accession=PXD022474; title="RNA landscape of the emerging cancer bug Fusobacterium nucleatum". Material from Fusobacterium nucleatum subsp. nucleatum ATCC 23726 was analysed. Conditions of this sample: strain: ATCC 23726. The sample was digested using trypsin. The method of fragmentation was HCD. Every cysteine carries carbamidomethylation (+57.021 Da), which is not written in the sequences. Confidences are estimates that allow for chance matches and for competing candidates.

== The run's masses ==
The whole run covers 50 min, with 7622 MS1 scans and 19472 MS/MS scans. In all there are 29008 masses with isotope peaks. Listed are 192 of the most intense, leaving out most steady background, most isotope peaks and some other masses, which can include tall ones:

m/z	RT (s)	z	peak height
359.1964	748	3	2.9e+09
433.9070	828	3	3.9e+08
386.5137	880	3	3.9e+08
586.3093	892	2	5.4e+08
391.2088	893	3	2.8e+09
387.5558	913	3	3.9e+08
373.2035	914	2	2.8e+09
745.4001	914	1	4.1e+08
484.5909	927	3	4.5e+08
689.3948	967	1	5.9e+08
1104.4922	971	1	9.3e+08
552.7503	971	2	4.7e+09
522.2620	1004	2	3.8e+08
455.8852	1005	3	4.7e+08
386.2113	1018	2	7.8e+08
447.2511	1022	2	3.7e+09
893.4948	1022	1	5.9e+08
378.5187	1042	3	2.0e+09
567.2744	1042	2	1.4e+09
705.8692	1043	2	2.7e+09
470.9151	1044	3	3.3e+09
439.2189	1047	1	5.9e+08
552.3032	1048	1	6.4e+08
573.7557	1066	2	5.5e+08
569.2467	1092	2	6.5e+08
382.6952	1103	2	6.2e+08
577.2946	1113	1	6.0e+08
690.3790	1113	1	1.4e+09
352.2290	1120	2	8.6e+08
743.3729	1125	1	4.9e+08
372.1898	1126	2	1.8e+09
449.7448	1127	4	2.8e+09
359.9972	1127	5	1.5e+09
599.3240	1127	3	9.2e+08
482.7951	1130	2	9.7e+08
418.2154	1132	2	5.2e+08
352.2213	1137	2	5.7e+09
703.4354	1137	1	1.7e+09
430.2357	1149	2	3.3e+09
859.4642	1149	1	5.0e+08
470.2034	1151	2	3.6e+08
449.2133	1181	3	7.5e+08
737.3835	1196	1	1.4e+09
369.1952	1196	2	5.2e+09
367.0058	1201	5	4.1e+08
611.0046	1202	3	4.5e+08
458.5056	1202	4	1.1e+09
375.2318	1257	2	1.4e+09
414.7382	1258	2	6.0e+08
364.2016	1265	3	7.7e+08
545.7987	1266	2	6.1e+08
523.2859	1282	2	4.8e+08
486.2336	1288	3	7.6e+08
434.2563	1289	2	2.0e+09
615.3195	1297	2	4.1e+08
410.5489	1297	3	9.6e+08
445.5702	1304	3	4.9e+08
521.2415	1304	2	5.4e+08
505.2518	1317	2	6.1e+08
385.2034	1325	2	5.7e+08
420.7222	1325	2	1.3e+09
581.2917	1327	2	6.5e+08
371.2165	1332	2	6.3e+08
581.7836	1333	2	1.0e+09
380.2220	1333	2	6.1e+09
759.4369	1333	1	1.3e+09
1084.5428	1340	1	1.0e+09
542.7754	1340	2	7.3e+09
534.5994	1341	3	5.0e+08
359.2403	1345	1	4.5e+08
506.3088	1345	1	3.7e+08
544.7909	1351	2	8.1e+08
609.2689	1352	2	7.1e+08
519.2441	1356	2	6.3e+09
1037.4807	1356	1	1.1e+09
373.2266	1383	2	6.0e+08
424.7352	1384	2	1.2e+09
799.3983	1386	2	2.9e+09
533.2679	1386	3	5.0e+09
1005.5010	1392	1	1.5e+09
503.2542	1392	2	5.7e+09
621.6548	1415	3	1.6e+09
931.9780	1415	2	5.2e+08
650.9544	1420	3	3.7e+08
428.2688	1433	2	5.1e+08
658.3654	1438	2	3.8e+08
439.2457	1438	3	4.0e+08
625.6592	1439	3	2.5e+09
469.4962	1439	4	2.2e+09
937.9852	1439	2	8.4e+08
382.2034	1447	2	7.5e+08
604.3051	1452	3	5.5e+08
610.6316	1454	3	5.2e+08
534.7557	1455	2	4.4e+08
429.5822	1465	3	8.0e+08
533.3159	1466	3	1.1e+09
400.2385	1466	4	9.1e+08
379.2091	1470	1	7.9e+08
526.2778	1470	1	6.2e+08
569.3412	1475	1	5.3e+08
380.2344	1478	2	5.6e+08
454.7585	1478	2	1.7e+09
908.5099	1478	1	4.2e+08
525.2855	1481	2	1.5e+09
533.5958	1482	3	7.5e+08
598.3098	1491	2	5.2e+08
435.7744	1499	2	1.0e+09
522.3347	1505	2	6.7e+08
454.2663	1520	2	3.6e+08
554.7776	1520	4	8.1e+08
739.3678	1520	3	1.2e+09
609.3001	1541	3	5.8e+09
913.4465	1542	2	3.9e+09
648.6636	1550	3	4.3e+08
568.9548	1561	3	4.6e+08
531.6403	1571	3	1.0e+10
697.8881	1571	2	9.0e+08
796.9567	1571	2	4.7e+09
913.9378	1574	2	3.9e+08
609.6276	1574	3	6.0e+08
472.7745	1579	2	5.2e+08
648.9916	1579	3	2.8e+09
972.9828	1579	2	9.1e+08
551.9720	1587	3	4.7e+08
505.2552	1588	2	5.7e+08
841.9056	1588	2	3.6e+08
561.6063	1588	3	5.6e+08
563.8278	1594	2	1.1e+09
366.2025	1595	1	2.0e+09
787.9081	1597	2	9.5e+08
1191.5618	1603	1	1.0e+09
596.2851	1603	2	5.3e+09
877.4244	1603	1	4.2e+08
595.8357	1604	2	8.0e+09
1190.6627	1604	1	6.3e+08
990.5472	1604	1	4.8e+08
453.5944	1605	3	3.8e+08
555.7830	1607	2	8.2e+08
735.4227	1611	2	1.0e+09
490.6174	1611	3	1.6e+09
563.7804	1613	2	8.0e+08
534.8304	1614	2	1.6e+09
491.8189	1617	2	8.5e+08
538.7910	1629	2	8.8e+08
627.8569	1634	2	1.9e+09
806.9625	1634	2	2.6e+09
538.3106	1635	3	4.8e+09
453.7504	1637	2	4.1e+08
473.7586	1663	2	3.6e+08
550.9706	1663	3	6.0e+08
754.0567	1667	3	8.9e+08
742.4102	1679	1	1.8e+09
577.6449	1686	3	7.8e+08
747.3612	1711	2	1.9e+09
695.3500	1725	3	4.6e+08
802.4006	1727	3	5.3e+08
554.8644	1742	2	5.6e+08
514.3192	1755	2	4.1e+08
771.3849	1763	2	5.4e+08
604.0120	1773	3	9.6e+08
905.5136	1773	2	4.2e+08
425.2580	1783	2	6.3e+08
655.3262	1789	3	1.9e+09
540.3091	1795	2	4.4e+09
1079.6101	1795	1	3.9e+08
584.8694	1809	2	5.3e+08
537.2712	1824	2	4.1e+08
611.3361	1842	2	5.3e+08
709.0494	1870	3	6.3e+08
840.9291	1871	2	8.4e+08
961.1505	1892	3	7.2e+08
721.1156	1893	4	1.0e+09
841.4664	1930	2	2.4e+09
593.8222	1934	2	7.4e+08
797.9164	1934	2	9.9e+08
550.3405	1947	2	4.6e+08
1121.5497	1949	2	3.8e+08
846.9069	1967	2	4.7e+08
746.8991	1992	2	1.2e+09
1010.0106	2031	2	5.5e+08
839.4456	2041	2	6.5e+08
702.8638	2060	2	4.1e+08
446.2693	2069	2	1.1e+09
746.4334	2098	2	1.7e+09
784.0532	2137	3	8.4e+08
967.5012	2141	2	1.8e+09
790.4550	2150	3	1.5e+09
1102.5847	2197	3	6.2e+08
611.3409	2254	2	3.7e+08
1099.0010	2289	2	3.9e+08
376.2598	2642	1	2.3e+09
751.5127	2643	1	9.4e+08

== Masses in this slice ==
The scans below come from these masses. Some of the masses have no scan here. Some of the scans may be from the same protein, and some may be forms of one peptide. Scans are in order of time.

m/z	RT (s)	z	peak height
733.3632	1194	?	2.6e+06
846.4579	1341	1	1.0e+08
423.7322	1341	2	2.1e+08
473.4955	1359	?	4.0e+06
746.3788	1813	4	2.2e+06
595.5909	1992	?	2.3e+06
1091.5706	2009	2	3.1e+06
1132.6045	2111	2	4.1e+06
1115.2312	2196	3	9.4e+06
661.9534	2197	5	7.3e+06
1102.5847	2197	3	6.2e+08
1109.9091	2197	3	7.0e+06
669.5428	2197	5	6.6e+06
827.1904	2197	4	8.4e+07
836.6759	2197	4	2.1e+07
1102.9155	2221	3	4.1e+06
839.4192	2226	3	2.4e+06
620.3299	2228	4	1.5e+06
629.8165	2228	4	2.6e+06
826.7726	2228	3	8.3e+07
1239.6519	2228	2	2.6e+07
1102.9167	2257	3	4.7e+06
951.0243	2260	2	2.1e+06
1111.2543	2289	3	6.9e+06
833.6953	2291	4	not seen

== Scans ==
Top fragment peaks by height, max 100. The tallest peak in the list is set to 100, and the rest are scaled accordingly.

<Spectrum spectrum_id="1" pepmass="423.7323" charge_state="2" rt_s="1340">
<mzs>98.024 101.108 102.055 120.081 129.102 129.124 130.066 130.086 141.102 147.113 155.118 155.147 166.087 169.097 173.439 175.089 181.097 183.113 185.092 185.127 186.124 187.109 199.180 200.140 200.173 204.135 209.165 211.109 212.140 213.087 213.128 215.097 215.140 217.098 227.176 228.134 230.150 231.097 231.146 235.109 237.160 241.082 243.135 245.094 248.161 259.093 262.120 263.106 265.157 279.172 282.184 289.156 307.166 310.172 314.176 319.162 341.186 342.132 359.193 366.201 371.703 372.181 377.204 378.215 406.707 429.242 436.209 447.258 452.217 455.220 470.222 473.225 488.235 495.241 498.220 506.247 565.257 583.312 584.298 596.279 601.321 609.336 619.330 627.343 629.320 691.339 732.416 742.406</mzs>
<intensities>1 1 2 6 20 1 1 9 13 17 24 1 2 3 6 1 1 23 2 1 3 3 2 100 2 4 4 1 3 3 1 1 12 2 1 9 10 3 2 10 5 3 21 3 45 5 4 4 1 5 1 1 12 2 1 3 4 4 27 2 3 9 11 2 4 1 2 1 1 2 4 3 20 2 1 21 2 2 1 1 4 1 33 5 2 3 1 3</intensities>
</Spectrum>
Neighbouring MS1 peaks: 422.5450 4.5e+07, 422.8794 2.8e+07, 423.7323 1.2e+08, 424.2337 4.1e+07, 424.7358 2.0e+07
Best candidate: NILEETK (very strong, 99%)
Protein: Acetyl-CoA C-acetyltransferase (atoB, D5RE94)
Fragment annotation: {"101.108": "Imm-K", "102.055": "Imm-E", "129.102": "y1-H2O", "130.086": "y1-NH3", "147.113": "y1", "199.180": "int(IL-CO)", "200.140": "a2", "211.109": "b2-NH3", "213.087": "int(ET-H2O)", "215.140": "int(LE-CO)", "227.176": "int(IL)", "228.134": "b2", "230.150": "y2-H2O", "231.097": "int(ET)", "241.082": "int(EE-H2O)", "243.135": "int(LE)", "248.161": "y2", "259.093": "int(EE)", "310.172": "y5++", "359.193": "y3-H2O", "377.204": "y3", "473.225": "int(LEET)", "488.235": "y4-H2O", "506.247": "y4", "601.321": "y5-H2O", "619.330": "y5", "732.416": "y6"}

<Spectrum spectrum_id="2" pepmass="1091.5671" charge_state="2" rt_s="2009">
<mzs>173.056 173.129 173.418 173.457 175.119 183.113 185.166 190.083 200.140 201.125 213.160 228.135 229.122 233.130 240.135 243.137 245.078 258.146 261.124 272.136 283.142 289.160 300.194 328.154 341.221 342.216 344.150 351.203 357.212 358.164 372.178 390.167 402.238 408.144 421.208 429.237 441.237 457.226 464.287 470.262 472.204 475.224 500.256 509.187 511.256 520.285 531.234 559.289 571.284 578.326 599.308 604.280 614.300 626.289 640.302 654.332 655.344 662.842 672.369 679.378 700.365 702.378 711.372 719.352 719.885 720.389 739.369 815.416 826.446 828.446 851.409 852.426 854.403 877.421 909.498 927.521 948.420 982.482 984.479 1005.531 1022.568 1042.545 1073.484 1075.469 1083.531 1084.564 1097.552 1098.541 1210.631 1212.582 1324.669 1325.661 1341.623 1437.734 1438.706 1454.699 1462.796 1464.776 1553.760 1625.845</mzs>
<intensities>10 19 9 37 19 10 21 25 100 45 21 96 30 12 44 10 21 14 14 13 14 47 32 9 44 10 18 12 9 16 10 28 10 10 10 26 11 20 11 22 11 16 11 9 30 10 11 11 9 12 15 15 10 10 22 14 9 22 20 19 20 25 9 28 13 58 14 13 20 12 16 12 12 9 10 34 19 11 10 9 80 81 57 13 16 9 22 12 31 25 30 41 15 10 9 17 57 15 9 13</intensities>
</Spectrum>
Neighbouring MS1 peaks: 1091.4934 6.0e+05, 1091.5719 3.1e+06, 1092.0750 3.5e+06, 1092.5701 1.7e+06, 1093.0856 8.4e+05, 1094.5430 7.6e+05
Best candidate: NILEETKVDPANIDEVIVGN (very strong, 99%)
Protein: Acetyl-CoA C-acetyltransferase (atoB, D5RE94)
Fragment annotation: {"173.056": "y2-NH3", "190.083": "y2", "200.140": "a2", "228.135": "b2", "283.142": "int(PAN)", "341.221": "b3", "358.164": "int(IDE)", "372.178": "int(LEE)", "402.238": "y4", "470.262": "b4", "472.204": "int(NIDE)", "511.256": "int(PANID)", "599.308": "b5", "654.332": "b12-NH3++", "662.842": "b12++", "700.365": "b6", "828.446": "b7", "909.498": "b8-H2O", "927.521": "b8", "1042.545": "b9", "1210.631": "b11", "1324.669": "b12", "1325.661": "b12 isotope", "1437.734": "b13", "1464.776": "y14-H2O"}

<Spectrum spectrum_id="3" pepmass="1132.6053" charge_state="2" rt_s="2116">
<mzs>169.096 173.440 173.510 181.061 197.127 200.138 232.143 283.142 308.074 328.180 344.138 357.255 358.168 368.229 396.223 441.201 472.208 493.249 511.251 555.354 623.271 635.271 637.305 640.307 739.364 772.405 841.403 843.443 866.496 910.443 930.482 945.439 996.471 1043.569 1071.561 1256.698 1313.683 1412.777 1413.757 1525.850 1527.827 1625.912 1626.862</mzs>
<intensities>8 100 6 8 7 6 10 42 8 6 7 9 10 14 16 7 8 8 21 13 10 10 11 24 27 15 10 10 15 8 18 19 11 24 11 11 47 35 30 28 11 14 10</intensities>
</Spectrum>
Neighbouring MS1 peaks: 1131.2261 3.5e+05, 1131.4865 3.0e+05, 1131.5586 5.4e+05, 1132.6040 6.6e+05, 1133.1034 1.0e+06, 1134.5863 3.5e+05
Best candidate: PANIDEVIVGNVLSAGQAQGVGR (very strong, 99%)
Protein: Acetyl-CoA C-acetyltransferase (atoB, D5RE94)
Fragment annotation: {"169.096": "b2", "232.143": "y2", "283.142": "b3", "368.229": "a4", "396.223": "b4", "472.208": "int(NIDE)", "493.249": "b5-H2O", "511.251": "b5", "623.271": "b6-NH3", "739.364": "b7", "772.405": "y8", "843.443": "y9", "930.482": "y10", "1043.569": "y11", "1313.683": "y14", "1412.777": "y15", "1525.850": "y16"}

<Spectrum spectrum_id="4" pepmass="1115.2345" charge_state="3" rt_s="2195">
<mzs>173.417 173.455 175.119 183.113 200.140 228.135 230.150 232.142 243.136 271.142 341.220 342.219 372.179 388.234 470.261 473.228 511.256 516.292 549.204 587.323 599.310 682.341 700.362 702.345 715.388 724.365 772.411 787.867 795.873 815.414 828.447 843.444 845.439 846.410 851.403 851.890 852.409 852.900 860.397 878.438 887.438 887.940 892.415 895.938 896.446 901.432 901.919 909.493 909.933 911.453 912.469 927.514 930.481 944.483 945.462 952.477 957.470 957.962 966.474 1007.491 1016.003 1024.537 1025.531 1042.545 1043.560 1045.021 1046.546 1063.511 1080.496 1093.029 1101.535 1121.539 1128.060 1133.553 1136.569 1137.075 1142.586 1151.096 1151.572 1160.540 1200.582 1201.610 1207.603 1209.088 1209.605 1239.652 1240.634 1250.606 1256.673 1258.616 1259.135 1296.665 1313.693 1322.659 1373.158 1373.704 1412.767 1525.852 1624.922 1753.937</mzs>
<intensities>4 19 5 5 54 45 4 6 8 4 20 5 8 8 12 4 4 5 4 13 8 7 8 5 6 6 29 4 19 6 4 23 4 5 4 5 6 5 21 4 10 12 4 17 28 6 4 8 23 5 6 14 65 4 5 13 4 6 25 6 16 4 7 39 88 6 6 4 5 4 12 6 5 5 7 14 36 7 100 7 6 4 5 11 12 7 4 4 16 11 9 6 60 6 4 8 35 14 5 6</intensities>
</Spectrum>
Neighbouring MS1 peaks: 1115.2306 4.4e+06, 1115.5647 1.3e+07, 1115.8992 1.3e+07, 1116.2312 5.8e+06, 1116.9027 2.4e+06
Compared with scan 3, the neutral mass is about 1079.49 Da heavier. Recurring here: scan 3's y2, y8, y9, y10, y11, y14, y15 and y16.
Best candidate: NILEETKVDPANIDEVIVGNVLSAGQAQGVGR with a potassium ion in place of a proton (+37.956 Da) (unlocalised) (strong, 90%)
Protein: Acetyl-CoA C-acetyltransferase (atoB, D5RE94)
Fragment annotation: {"175.119": "y1", "200.140": "a2", "228.135": "b2", "230.150": "int(TK)", "232.142": "y2", "243.136": "int(LE)", "271.142": "int(VGN)", "341.220": "b3", "372.179": "int(LEE)", "388.234": "y4", "470.261": "b4", "473.228": "int(LEET)", "516.292": "y5", "587.323": "y6", "599.310": "b5", "682.341": "b6-H2O", "700.362": "b6", "715.388": "y7", "772.411": "y8", "795.873": "b14++", "828.447": "b7", "843.444": "y9", "851.403": "b15-H2O++", "851.890": "b15-NH3++", "860.397": "b15++", "901.432": "b16-NH3++", "909.493": "b8-H2O", "909.933": "b16++", "912.469": "y10-H2O", "927.514": "b8", "930.481": "y10", "957.470": "b17-H2O++", "957.962": "b17-NH3++", "966.474": "b17++", "1007.491": "b18-NH3++", "1016.003": "b18++", "1025.531": "y11-H2O", "1043.560": "y11", "1080.496": "b9", "1093.029": "b20-NH3++", "1101.535": "b20++", "1160.540": "b10-NH3", "1200.582": "y24-NH3++", "1207.603": "b22++", "1209.088": "y24++", "1239.652": "y13-NH3", "1256.673": "y13", "1258.616": "y25++", "1296.665": "y14-NH3", "1313.693": "y14", "1322.659": "y26++", "1412.767": "y15", "1525.852": "y16", "1624.922": "y17", "1753.937": "y18"}

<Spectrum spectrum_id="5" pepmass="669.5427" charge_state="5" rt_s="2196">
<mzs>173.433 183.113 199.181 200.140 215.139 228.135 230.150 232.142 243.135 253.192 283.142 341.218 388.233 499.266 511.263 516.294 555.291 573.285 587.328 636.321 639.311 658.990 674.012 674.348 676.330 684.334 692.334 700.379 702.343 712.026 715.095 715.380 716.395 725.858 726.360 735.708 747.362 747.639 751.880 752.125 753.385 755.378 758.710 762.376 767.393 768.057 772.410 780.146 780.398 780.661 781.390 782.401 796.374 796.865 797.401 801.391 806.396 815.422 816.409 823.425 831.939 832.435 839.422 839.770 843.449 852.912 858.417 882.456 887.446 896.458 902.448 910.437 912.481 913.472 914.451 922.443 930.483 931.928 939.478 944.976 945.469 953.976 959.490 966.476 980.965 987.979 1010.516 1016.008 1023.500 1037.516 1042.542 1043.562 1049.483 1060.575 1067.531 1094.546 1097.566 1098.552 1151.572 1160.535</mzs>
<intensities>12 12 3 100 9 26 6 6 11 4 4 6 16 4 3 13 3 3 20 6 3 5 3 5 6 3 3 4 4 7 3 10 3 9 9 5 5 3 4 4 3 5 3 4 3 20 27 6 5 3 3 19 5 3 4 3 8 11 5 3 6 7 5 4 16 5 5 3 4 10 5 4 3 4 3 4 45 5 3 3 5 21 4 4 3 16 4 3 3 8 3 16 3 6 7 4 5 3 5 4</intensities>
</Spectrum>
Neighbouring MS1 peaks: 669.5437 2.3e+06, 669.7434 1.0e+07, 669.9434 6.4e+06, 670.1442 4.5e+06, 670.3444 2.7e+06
Best candidate: no peptide assigned

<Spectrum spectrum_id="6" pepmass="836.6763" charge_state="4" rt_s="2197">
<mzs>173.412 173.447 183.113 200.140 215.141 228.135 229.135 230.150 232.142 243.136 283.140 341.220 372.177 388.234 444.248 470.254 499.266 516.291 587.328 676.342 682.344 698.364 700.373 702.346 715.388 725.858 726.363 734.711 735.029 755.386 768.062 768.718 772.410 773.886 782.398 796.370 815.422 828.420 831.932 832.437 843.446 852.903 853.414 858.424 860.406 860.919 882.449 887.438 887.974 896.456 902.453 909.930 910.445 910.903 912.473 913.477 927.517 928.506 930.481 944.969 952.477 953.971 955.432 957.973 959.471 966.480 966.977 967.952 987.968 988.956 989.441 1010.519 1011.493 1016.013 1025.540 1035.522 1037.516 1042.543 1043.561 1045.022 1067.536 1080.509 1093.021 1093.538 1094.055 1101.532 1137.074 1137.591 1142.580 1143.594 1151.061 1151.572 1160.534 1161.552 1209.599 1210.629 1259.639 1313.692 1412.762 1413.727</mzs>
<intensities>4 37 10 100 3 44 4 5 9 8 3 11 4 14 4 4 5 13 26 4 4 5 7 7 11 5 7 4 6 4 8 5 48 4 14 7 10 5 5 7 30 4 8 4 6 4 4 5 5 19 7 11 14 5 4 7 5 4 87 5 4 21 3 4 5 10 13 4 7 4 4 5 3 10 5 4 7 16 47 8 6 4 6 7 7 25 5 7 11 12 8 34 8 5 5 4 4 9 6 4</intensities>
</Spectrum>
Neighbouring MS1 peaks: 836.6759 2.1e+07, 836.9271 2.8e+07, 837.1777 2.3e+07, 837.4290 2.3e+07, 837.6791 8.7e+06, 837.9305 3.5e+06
The same neutral mass as scan 4, in a different charge state and at about the same time. A modification may sit on another residue here, which would move the fragments between the two sites. Shared peaks include scan 4's y6, y7, y8, y9, y10, y11, y14 and y15.
Best candidate: NILEETKVDPANIDEVIVGNVLSAGQAQGVGR plus a calcium ion in place of two protons (+37.947 Da), site not determined (strong, 90%)
Protein: Acetyl-CoA C-acetyltransferase (atoB, D5RE94)
Fragment annotation: {"200.140": "a2", "215.141": "int(LE-CO)", "228.135": "b2", "230.150": "int(TK)", "232.142": "y2", "243.136": "int(LE)", "283.140": "int(PAN)", "341.220": "b3", "372.177": "int(LEE)", "388.234": "y4", "444.248": "int(TKVD)", "499.266": "y5-NH3", "516.291": "y5", "587.328": "y6", "682.344": "b6-H2O", "698.364": "y7-NH3", "715.388": "y7", "755.386": "y8-NH3", "772.410": "y8", "843.446": "y9", "860.406": "b15++", "896.456": "y18++", "909.930": "b16++", "912.473": "y10-H2O", "927.517": "b8", "930.481": "y10", "944.969": "y19-H2O++", "953.971": "y19++", "966.480": "b17++", "966.977": "b17++ isotope", "1010.519": "y20++", "1016.013": "b18++", "1025.540": "y11-H2O", "1035.522": "b19-H2O++", "1042.543": "b9", "1043.561": "y11", "1067.536": "y21++", "1093.021": "b20-NH3++", "1094.055": "y22-H2O++", "1101.532": "b20++", "1142.580": "y23-H2O++", "1151.061": "b21++", "1151.572": "y23++", "1210.629": "b11", "1313.692": "y14", "1412.762": "y15"}

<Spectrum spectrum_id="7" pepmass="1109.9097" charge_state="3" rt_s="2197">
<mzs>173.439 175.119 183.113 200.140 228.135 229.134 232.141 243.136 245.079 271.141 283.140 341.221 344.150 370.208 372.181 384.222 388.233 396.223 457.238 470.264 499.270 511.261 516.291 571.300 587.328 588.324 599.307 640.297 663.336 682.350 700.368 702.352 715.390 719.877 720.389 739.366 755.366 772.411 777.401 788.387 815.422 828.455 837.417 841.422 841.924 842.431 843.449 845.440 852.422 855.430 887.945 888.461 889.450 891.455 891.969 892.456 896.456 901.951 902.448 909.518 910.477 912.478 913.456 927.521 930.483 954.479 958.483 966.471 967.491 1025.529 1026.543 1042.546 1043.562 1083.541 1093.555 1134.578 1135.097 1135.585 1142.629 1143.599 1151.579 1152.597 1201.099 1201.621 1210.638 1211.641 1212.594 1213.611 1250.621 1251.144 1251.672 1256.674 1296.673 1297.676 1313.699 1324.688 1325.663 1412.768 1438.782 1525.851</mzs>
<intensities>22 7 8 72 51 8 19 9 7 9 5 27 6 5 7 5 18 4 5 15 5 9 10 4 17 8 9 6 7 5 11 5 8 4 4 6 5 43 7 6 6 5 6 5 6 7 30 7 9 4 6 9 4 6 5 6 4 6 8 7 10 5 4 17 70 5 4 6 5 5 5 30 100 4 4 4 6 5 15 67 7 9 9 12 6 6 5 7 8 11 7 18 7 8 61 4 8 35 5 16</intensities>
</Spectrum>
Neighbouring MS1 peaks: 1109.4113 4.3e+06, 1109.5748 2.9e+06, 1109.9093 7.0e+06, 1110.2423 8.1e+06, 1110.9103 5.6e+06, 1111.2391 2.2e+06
Compared with scan 6, this peptide measures about 15.97 Da lighter. Recurring here: scan 6's y6, y7, y8, y9, y10, y11, y14 and y15. Shifted by that mass, divided by the ion's charge: scan 6's b15++ to 852.422, b16++ to 901.951, b17++ to 958.483, b20++ to 1093.555, y23++ to 1143.599.
Best candidate: NILEETKVDPANIDEVIVGNVLSAGQAQGVGR + a sodium ion in place of a proton (+21.982 Da) (site open) (strong, 90%)
Protein: Acetyl-CoA C-acetyltransferase (atoB, D5RE94)
Fragment annotation: {"175.119": "y1", "200.140": "a2", "228.135": "b2", "232.141": "y2", "243.136": "int(LE)", "271.141": "int(VGN)", "283.140": "int(PAN)", "341.221": "b3", "370.208": "int(VGNV)", "372.181": "int(LEE)", "388.233": "y4", "396.223": "int(PANI)", "470.264": "b4", "499.270": "y5-NH3", "516.291": "y5", "587.328": "y6", "599.307": "b5", "682.350": "b6-H2O", "715.390": "y7", "772.411": "y8", "828.455": "b7", "843.449": "y9", "852.422": "b15++", "901.951": "b16++", "902.448": "b16++ isotope", "909.518": "b8-H2O", "912.478": "y10-H2O", "913.456": "y10-NH3", "927.521": "b8", "930.483": "y10", "958.483": "b17++", "1025.529": "b9-NH3", "1026.543": "y11-NH3", "1042.546": "b9", "1043.562": "y11", "1093.555": "b20++", "1134.578": "b21-NH3++", "1135.097": "y23-NH3++", "1142.629": "y12", "1143.599": "y23++", "1210.638": "b11", "1211.641": "b11 isotope", "1256.674": "y13", "1296.673": "y14-NH3", "1297.676": "y14-NH3 isotope", "1313.699": "y14", "1324.688": "b12", "1412.768": "y15", "1525.851": "y16"}

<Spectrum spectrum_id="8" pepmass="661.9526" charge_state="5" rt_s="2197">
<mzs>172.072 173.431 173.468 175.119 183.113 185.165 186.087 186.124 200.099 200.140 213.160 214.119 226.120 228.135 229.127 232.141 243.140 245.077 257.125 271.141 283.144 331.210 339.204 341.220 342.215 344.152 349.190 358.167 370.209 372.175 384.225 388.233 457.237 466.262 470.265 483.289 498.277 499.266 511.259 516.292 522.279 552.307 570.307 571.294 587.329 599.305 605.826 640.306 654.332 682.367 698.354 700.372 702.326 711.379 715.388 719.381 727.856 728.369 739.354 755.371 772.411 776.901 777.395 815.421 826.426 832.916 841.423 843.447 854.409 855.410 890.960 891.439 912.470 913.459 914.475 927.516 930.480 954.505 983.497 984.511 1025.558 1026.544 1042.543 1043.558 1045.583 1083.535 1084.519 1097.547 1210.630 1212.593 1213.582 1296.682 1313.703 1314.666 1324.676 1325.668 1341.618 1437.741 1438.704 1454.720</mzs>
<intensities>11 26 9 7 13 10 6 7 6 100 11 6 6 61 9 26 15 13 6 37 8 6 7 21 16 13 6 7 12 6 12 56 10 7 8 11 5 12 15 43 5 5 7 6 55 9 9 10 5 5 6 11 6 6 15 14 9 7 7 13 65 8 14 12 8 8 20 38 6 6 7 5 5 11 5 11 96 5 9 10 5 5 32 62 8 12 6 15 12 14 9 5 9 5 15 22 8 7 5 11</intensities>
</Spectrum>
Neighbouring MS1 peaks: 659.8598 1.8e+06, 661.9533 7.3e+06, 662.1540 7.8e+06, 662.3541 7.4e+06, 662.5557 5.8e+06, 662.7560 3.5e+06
Against scan 7, the neutral mass is about 21.98 Da lighter. Shared peaks include that scan's y5, y6, y7, y8, y9, y10, y11 and y14. Moved by the same mass, divided by the ion's charge: scan 7's b15++ to 841.423, b16++ to 890.960.
Best candidate: NILEETKVDPANIDEVIVGNVLSAGQAQGVGR (very strong, 99%)
Protein: Acetyl-CoA C-acetyltransferase (atoB, D5RE94)
Fragment annotation: {"172.072": "int(GN)", "175.119": "y1", "185.165": "int(VI-CO)", "186.087": "int(AN)", "186.124": "int(NV-CO)", "200.140": "a2", "213.160": "int(VI)", "214.119": "int(NV)", "228.135": "b2", "232.141": "y2", "245.077": "int(DE)", "257.125": "int(AGQ)", "271.141": "int(VGN)", "283.144": "int(PAN)", "331.210": "y3", "341.220": "b3", "370.209": "int(VGNV)", "384.225": "int(IVGN)", "388.233": "y4", "457.237": "y10-NH3++", "470.265": "b4", "499.266": "y5-NH3", "516.292": "y5", "522.279": "y11++", "570.307": "b10++", "587.329": "y6", "599.305": "b5", "605.826": "b11++", "654.332": "b12-NH3++", "698.354": "y7-NH3", "715.388": "y7", "719.381": "b13++", "755.371": "y8-NH3", "772.411": "y8", "776.901": "b14++", "826.426": "y9-NH3", "832.916": "b15-NH3++", "841.423": "b15++", "843.447": "y9", "890.960": "b16++", "912.470": "y10-H2O", "913.459": "y10-NH3", "927.516": "b8", "930.480": "y10", "1025.558": "b19++", "1026.544": "y11-NH3", "1042.543": "b9", "1043.558": "y11", "1210.630": "b11", "1296.682": "y14-NH3", "1313.703": "y14", "1324.676": "b12", "1325.668": "b12 isotope", "1437.741": "b13"}

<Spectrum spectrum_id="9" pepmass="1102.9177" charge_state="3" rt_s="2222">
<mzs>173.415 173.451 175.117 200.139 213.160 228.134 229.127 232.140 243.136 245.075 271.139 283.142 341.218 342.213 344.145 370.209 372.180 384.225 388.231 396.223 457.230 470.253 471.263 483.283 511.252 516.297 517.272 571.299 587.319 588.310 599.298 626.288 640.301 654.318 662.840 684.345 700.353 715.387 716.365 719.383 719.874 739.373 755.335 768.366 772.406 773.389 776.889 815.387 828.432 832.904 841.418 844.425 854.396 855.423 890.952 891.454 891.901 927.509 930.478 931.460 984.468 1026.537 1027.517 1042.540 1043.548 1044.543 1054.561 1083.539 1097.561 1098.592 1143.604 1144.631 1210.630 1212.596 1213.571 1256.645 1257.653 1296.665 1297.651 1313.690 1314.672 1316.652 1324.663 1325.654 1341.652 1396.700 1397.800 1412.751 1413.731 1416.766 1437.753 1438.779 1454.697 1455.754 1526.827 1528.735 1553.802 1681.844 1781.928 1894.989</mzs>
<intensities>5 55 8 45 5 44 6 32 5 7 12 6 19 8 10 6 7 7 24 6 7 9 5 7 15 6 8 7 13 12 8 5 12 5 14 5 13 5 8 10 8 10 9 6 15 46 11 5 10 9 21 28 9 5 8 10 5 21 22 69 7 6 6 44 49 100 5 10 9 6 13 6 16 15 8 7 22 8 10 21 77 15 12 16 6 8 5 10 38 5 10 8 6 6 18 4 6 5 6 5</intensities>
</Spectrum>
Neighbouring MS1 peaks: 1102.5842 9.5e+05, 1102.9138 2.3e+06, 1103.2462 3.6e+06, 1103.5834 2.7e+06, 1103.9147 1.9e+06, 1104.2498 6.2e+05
Against scan 8, this peptide measures about 1.00 Da heavier. Shared peaks include scan 8's b13, b13++, b14++, b15++, b16++, y1, y2 and y4. Shifted by that mass: that scan's y11 to 1044.543.
Best candidate: NILEETKVDPANIDEVIVGNVLSAGQAQ(deam)GVGR (strong, 85%) / NILEETKVDPANIDEVIVGNVLSAGQ(deam)AQGVGR (very weak, 5%)
Protein: Acetyl-CoA C-acetyltransferase (atoB, D5RE94)
Fragment annotation (top candidate): {"175.117": "y1", "200.139": "a2", "213.160": "int(VI)", "228.134": "b2", "232.140": "y2", "245.075": "int(DE)", "271.139": "int(VGN)", "283.142": "int(PAN)", "341.218": "b3", "344.145": "int(DEV)", "370.209": "int(VGNV)", "384.225": "int(IVGN)", "388.231": "y4", "396.223": "int(PANI)", "457.230": "y10-H2O++", "470.253": "b4", "511.252": "int(PANID)", "517.272": "y5", "588.310": "y6", "599.298": "b5", "654.318": "b12-NH3++", "662.840": "b12++", "700.353": "b6", "716.365": "y7", "719.383": "b13++", "773.389": "y8", "776.889": "b14++", "832.904": "b15-NH3++", "841.418": "b15++", "844.425": "y9", "890.952": "b16++", "891.454": "b16++ isotope", "927.509": "b8", "931.460": "y10", "1026.537": "y11-H2O", "1027.517": "y11-NH3", "1042.540": "b9", "1043.548": "b9 isotope", "1044.543": "y11", "1143.604": "y12", "1210.630": "b11", "1257.653": "y13", "1296.665": "y14-H2O", "1297.651": "y14-NH3", "1314.672": "y14", "1324.663": "b12", "1396.700": "y15-NH3", "1413.731": "y15", "1437.753": "b13", "1526.827": "y16", "1681.844": "b15"}

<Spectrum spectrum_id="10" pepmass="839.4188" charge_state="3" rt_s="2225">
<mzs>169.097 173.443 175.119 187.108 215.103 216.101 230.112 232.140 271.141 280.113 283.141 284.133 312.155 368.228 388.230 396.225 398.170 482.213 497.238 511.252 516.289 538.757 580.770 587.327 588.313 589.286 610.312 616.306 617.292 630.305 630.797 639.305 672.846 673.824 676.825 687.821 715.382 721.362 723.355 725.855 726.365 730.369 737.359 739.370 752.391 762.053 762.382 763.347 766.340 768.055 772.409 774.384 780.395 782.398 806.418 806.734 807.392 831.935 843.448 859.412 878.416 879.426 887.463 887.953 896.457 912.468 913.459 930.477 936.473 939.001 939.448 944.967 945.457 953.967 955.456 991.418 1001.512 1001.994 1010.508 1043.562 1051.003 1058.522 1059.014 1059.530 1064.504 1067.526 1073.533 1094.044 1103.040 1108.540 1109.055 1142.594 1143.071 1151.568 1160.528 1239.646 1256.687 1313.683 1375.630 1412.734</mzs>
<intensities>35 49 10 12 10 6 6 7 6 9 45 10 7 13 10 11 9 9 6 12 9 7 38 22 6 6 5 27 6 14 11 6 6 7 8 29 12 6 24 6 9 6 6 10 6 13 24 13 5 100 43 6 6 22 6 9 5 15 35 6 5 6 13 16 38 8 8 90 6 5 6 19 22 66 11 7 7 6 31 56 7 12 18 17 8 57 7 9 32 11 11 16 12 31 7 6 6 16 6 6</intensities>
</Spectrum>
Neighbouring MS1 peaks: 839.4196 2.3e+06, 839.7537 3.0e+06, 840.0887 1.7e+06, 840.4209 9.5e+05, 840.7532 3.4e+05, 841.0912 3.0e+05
Relative to scan 6, the neutral mass is about 827.44 Da lighter. Recurring here: scan 6's y11, y14, y15, y18++, y19++, y20++, y21++ and y23++. Moved by the same mass: that scan's b9 to 215.103 (b2 here).
Best candidate: VDPANIDEVIVGNVLSAGQAQGVGR + a calcium ion in place of two protons (+37.947 Da) (site open) (strong, 90%)
Protein: Acetyl-CoA C-acetyltransferase (atoB, D5RE94)
Fragment annotation: {"169.097": "int(PA)", "175.119": "y1", "187.108": "a2", "215.103": "b2", "232.140": "y2", "271.141": "int(VGN)", "283.141": "int(PAN)", "312.155": "b3", "388.230": "y4", "396.225": "int(PANI)", "398.170": "int(DPAN)", "497.238": "b5", "511.252": "int(PANID)", "516.289": "y5", "587.327": "y6", "610.312": "b6", "715.382": "y7", "768.055": "y23+++", "772.409": "y8", "843.448": "y9", "887.463": "y18-H2O++", "887.953": "y18-NH3++", "896.457": "y18++", "912.468": "y10-H2O", "913.459": "y10-NH3", "930.477": "y10", "944.967": "y19-H2O++", "945.457": "y19-NH3++", "953.967": "y19++", "991.418": "b9", "1001.512": "y20-H2O++", "1001.994": "y20-NH3++", "1010.508": "y20++", "1043.562": "y11", "1058.522": "y21-H2O++", "1059.014": "y21-NH3++", "1067.526": "y21++", "1094.044": "y22-H2O++", "1103.040": "y22++", "1142.594": "y23-H2O++", "1143.071": "y23-NH3++", "1151.568": "y23++", "1239.646": "y13-NH3", "1256.687": "y13", "1313.683": "y14", "1412.734": "y15"}

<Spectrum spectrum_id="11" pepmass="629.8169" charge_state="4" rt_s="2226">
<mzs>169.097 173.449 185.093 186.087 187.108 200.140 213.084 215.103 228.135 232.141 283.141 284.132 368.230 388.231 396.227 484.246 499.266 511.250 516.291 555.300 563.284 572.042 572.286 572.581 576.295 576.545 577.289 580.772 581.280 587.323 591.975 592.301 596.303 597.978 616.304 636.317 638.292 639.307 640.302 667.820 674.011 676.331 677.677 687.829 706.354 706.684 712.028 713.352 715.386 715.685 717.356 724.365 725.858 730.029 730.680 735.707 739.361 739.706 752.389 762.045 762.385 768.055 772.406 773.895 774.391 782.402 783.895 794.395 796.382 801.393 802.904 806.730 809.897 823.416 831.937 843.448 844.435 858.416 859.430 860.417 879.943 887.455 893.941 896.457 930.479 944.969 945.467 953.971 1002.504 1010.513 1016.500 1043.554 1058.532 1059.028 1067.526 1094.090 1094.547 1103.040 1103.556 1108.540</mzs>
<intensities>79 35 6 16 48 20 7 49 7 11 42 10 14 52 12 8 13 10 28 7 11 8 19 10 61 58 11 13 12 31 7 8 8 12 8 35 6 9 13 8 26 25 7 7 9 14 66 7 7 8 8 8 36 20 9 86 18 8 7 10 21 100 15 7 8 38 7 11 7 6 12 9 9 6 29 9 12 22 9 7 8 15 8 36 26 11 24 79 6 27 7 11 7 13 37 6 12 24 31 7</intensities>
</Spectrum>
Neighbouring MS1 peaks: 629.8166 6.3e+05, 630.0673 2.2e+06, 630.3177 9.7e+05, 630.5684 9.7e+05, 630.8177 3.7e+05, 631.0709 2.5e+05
Same neutral mass and time as scan 10, whose y10, y11, y18++, y19++, y20++, y21++, y22++ and y23+++ recur. So this is probably the same peptide, though this scan can't settle it alone.
Best candidate: none found

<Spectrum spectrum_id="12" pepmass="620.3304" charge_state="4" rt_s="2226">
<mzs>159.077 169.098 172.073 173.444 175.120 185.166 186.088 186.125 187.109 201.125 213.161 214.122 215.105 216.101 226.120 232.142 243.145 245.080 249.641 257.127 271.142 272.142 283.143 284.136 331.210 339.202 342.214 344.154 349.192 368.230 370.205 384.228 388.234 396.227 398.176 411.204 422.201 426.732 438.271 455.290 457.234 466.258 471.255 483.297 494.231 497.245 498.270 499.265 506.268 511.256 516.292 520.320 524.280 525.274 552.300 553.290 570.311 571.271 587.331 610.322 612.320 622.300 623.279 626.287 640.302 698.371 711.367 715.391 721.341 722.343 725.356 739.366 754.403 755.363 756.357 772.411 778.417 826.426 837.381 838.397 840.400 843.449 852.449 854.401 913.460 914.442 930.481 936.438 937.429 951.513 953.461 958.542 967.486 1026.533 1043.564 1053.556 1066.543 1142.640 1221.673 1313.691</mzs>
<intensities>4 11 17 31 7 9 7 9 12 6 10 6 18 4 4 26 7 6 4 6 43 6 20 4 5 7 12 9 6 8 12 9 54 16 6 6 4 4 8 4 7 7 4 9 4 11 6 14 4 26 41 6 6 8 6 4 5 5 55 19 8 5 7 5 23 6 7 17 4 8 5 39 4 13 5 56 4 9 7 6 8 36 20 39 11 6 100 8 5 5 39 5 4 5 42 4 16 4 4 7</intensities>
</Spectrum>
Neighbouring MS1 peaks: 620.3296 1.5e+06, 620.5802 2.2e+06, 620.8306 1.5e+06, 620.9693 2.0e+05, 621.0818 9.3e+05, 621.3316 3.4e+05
Relative to scan 10, the neutral mass is about 37.94 Da lighter. The peaks in common include scan 10's y5, y6, y7, y8, y9, y10, y11 and y14. Moved by the same mass: scan 10's b9 to 953.461.
Best candidate: VDPANIDEVIVGNVLSAGQAQGVGR (very strong, 99%)
Protein: Acetyl-CoA C-acetyltransferase (atoB, D5RE94)
Fragment annotation: {"159.077": "int(SA)", "169.098": "int(PA)", "172.073": "int(GN)", "175.120": "y1", "185.166": "int(VI-CO)", "186.088": "int(AN)", "186.125": "int(NV-CO)", "187.109": "a2", "201.125": "int(LS)", "213.161": "int(VI)", "214.122": "int(NV)", "215.105": "b2", "216.101": "int(SAG)", "232.142": "y2", "245.080": "int(DE)", "257.127": "int(AGQ)", "271.142": "int(VGN)", "283.143": "int(PAN)", "331.210": "y3", "384.228": "int(IVGN)", "388.234": "y4", "396.227": "int(PANI)", "457.234": "y10-NH3++", "497.245": "b5", "499.265": "y5-NH3", "511.256": "int(PANID)", "516.292": "y5", "570.311": "y6-NH3", "587.331": "y6", "610.322": "b6", "640.302": "int(PANIDE)", "698.371": "y7-NH3", "715.391": "y7", "725.356": "b7", "772.411": "y8", "826.426": "y9-NH3", "837.381": "b8-NH3", "843.449": "y9", "854.401": "b8", "913.460": "y10-NH3", "930.481": "y10", "936.438": "b9-NH3", "953.461": "b9", "1026.533": "y11-NH3", "1043.564": "y11", "1066.543": "b10", "1142.640": "y12", "1313.691": "y14"}

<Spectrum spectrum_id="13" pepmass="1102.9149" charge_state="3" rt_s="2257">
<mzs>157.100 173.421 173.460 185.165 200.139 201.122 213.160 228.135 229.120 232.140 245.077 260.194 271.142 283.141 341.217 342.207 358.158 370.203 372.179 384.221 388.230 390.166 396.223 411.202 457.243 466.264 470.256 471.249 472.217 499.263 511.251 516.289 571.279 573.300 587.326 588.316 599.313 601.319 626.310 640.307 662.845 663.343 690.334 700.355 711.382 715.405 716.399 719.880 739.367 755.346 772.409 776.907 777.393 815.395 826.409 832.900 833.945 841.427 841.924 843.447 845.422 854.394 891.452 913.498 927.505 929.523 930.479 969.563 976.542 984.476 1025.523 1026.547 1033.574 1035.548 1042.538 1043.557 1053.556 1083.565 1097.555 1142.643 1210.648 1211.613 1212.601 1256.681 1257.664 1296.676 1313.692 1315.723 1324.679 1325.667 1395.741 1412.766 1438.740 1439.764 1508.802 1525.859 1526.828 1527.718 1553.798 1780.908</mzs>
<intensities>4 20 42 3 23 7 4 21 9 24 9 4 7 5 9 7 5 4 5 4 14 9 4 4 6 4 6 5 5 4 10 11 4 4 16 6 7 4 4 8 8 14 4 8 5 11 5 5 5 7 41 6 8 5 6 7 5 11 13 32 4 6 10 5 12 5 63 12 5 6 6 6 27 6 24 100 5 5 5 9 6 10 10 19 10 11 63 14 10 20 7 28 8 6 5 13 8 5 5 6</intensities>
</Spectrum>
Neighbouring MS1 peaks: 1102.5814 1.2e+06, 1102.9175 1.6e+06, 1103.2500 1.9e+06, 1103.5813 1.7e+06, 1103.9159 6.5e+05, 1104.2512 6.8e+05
The same precursor as scan 9. A modification may sit on another residue here, which would move the fragments between the two sites. Shared peaks include that scan's b3, b4, b6, b8, b9, b11, y2 and y4.
Best candidate: NILEETKVDPAN(deam)IDEVIVGNVLSAGQAQGVGR (strong, 90%)
Protein: Acetyl-CoA C-acetyltransferase (atoB, D5RE94)
Fragment annotation: {"185.165": "int(VI-CO)", "200.139": "a2", "201.122": "int(LS)", "213.160": "int(VI)", "228.135": "b2", "229.120": "int(N(deam)I)", "232.140": "y2", "245.077": "int(DE)", "271.142": "int(VGN)", "341.217": "b3", "372.179": "int(LEE)", "388.230": "y4", "470.256": "b4", "499.263": "y5-NH3", "516.289": "y5", "587.326": "y6", "599.313": "b5", "663.343": "b12++", "700.355": "b6", "719.880": "b13++", "772.409": "y8", "777.393": "b14++", "826.409": "y9-NH3", "832.900": "b15-H2O++", "841.924": "b15++", "843.447": "y9", "891.452": "b16++", "927.505": "b8", "930.479": "y10", "1025.523": "b9-NH3", "1026.547": "y11-NH3", "1042.538": "b9", "1043.557": "y11", "1142.643": "y12", "1210.648": "b11", "1256.681": "y13", "1296.676": "b25++", "1313.692": "y14", "1325.667": "b12", "1395.741": "y15-NH3", "1412.766": "y15", "1438.740": "b13", "1508.802": "y16-NH3", "1525.859": "y16", "1553.798": "b14"}

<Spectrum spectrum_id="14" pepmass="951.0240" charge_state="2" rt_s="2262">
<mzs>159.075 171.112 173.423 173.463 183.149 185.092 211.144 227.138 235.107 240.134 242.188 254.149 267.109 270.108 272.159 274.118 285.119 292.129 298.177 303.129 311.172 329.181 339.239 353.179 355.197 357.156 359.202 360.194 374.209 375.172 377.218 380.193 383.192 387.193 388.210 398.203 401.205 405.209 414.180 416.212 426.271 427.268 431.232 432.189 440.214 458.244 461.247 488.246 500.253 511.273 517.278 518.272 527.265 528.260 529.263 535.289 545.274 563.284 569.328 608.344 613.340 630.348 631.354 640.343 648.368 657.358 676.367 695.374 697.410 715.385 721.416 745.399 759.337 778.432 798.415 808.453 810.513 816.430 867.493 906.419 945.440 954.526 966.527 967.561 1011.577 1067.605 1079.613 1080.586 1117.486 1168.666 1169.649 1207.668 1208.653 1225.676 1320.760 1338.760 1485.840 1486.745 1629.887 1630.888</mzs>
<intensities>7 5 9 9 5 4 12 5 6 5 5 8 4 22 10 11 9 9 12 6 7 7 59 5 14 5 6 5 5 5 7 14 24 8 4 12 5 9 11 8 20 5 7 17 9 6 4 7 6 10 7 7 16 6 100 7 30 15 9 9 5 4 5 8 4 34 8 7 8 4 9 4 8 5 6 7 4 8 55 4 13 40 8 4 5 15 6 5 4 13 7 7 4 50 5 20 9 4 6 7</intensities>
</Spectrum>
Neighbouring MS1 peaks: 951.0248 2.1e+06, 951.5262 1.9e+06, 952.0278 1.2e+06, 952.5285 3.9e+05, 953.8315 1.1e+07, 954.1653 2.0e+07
Best candidate: SAIGSFLGTLSPLKPGDLGA (very strong, 99%)
Protein: Acetyl-CoA C-acetyltransferase (atoB, D5RE94)
Fragment annotation: {"159.075": "b2", "171.112": "int(IG)", "183.149": "int(PL-CO)", "185.092": "int(SP)", "211.144": "int(PL)", "235.107": "int(SF)", "242.188": "int(LK)", "254.149": "b3-H2O", "270.108": "int(PGD)", "272.159": "b3", "274.118": "int(GSF-H2O)", "292.129": "int(GSF)", "298.177": "int(LSP)", "311.172": "b4-H2O", "329.181": "b4", "339.239": "int(PLK)", "383.192": "int(PGDL)", "398.203": "b5-H2O", "416.212": "b5", "426.271": "int(SPLK)", "440.214": "int(PGDLG)", "529.263": "y6", "535.289": "a6", "545.274": "b6-H2O", "563.284": "b6", "608.344": "int(PLKPGD)", "613.340": "y13++", "640.343": "y7-NH3", "648.368": "a7", "657.358": "y7", "676.367": "b7", "715.385": "b8-H2O", "778.432": "y16-NH3++", "816.430": "b9-H2O", "867.493": "y9", "954.526": "y10", "1067.605": "y11", "1168.666": "y12", "1207.668": "y13-H2O", "1208.653": "y13-NH3", "1225.676": "y13", "1320.760": "y14-H2O", "1338.760": "y14", "1485.840": "y15", "1629.887": "y17", "1630.888": "y17 isotope"}

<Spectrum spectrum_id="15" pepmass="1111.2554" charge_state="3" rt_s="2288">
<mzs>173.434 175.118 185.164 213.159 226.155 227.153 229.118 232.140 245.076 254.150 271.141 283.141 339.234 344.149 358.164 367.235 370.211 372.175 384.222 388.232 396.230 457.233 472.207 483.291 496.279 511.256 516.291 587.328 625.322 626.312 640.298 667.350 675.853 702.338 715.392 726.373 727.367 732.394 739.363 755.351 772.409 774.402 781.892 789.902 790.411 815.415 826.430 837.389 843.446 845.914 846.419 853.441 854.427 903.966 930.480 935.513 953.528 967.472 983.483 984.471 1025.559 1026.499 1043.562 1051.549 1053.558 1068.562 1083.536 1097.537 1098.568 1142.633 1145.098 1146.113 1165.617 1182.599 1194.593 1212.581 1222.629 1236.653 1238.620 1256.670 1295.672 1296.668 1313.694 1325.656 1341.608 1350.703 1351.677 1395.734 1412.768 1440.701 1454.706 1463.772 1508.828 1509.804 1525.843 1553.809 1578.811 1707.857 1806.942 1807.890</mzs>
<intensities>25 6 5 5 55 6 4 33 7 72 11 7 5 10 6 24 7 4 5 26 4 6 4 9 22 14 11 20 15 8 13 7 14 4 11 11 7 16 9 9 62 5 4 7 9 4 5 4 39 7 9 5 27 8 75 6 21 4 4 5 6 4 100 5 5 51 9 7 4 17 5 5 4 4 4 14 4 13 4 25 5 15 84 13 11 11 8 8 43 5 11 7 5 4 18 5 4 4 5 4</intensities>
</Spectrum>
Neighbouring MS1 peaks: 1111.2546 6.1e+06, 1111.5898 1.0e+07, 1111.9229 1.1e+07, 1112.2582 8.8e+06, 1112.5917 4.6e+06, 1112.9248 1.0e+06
Compared with scan 8, the neutral mass is about 26.02 Da heavier. Shared peaks include scan 8's y5, y6, y7, y8, y9, y10, y11 and y14. Moved by the same mass: that scan's b2 to 254.150, b3 to 367.235, b4 to 496.279, b5 to 625.322, b8 to 953.528.
Best candidate: (+26)-NILEETKVDPANIDEVIVGNVLSAGQAQGVGR (strong, 85%)
Protein: Acetyl-CoA C-acetyltransferase (atoB, D5RE94)
Fragment annotation: {"175.118": "y1", "185.164": "int(VI-CO)", "213.159": "int(VI)", "226.155": "a2", "229.118": "int(ID)", "232.140": "y2", "245.076": "int(DE)", "254.150": "b2", "271.141": "int(VGN)", "283.141": "int(PAN)", "344.149": "int(DEV)", "358.164": "int(IDE)", "367.235": "b3", "370.211": "int(VGNV)", "372.175": "int(LEE)", "388.232": "y4", "457.233": "y10-NH3++", "472.207": "int(NIDE)", "496.279": "b4", "511.256": "int(PANID)", "516.291": "y5", "587.328": "y6", "625.322": "b5", "640.298": "int(PANIDE)", "675.853": "b12++", "715.392": "y7", "726.373": "b6", "732.394": "b13++", "772.409": "y8", "789.902": "b14++", "826.430": "y9-NH3", "843.446": "y9", "845.914": "b15-NH3++", "846.419": "b15-NH3++ isotope", "854.427": "b15++", "903.966": "b16++", "930.480": "y10", "935.513": "b8-H2O", "953.528": "b8", "1025.559": "y11-H2O", "1043.562": "y11", "1051.549": "b9-NH3", "1068.562": "b9", "1142.633": "y12", "1145.098": "b21++", "1165.617": "b10", "1236.653": "b11", "1256.670": "y13", "1295.672": "y14-H2O", "1296.668": "y14-NH3", "1313.694": "y14", "1350.703": "b12", "1395.734": "y15-NH3", "1412.768": "y15", "1463.772": "b13", "1508.828": "y16-NH3", "1525.843": "y16", "1578.811": "b14", "1707.857": "b15", "1806.942": "b16"}

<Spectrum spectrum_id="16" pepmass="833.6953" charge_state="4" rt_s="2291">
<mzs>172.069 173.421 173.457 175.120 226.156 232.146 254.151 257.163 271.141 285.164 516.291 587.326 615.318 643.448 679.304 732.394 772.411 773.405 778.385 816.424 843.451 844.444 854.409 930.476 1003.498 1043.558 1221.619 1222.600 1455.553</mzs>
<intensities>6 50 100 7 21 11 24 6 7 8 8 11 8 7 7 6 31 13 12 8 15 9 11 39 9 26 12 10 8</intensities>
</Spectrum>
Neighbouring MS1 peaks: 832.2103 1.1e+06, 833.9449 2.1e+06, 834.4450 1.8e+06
Best candidate: (+26)-NILEETKVDPANIDEVIVGNVLSAGQAQGVGR (weak, 40%)
Protein: Acetyl-CoA C-acetyltransferase (atoB, D5RE94), if the peptide is right
Fragment annotation: {"175.120": "y1", "226.156": "a2", "254.151": "b2", "271.141": "int(VGN)", "516.291": "y5", "587.326": "y6", "732.394": "b13++", "772.411": "y8", "843.451": "y9", "930.476": "y10", "1043.558": "y11"}

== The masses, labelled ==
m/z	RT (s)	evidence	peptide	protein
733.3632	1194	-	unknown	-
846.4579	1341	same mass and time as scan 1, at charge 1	NILEETK	atoB
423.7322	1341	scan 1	NILEETK	atoB
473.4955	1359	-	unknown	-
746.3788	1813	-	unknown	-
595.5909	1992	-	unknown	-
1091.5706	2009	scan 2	NILEETKVDPANIDEVIVGN	atoB
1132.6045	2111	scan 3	PANIDEVIVGNVLSAGQAQGVGR	atoB
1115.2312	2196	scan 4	NILEETKVDPANIDEVIVGNVLSAGQAQGVGR with a potassium ion in place of a proton (+37.956 Da) (unlocalised)	atoB
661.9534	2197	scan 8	NILEETKVDPANIDEVIVGNVLSAGQAQGVGR	atoB
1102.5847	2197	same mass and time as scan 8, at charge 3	NILEETKVDPANIDEVIVGNVLSAGQAQGVGR	atoB
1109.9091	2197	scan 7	NILEETKVDPANIDEVIVGNVLSAGQAQGVGR and a sodium ion in place of a proton (+21.982 Da), position not fixed by the fragments	atoB
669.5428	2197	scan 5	unknown	-
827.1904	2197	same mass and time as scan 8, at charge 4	NILEETKVDPANIDEVIVGNVLSAGQAQGVGR	atoB
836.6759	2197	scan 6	NILEETKVDPANIDEVIVGNVLSAGQAQGVGR with a calcium ion in place of two protons (+37.947 Da) (unlocalised)	atoB
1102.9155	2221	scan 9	NILEETKVDPANIDEVIVGNVLSAGQAQ(deam)GVGR (site uncertain)	atoB
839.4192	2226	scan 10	VDPANIDEVIVGNVLSAGQAQGVGR + a calcium ion in place of two protons (+37.947 Da) (site open)	atoB
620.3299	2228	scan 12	VDPANIDEVIVGNVLSAGQAQGVGR	atoB
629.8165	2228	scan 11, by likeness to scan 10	VDPANIDEVIVGNVLSAGQAQGVGR plus a calcium ion in place of two protons (+37.947 Da), site not determined	atoB
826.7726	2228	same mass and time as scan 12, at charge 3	VDPANIDEVIVGNVLSAGQAQGVGR	atoB
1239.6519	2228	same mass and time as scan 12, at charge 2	VDPANIDEVIVGNVLSAGQAQGVGR	atoB
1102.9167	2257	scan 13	NILEETKVDPAN(deam)IDEVIVGNVLSAGQAQGVGR	atoB
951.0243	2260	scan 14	SAIGSFLGTLSPLKPGDLGA	atoB
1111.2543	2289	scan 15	(+26)-NILEETKVDPANIDEVIVGNVLSAGQAQGVGR	atoB
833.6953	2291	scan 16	(+26)-NILEETKVDPANIDEVIVGNVLSAGQAQGVGR (only a guess)	atoB, if the peptide is right

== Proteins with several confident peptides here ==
- Scans 1, 2, 3, 4, 6, 7, 8, 9, 10, 12, 13, 14 and 15: 6 peptides of Acetyl-CoA C-acetyltransferase (atoB, D5RE94). These scans cover residues 12-31 and 36-67 of its 402 residues. Scan 16 may belong here too.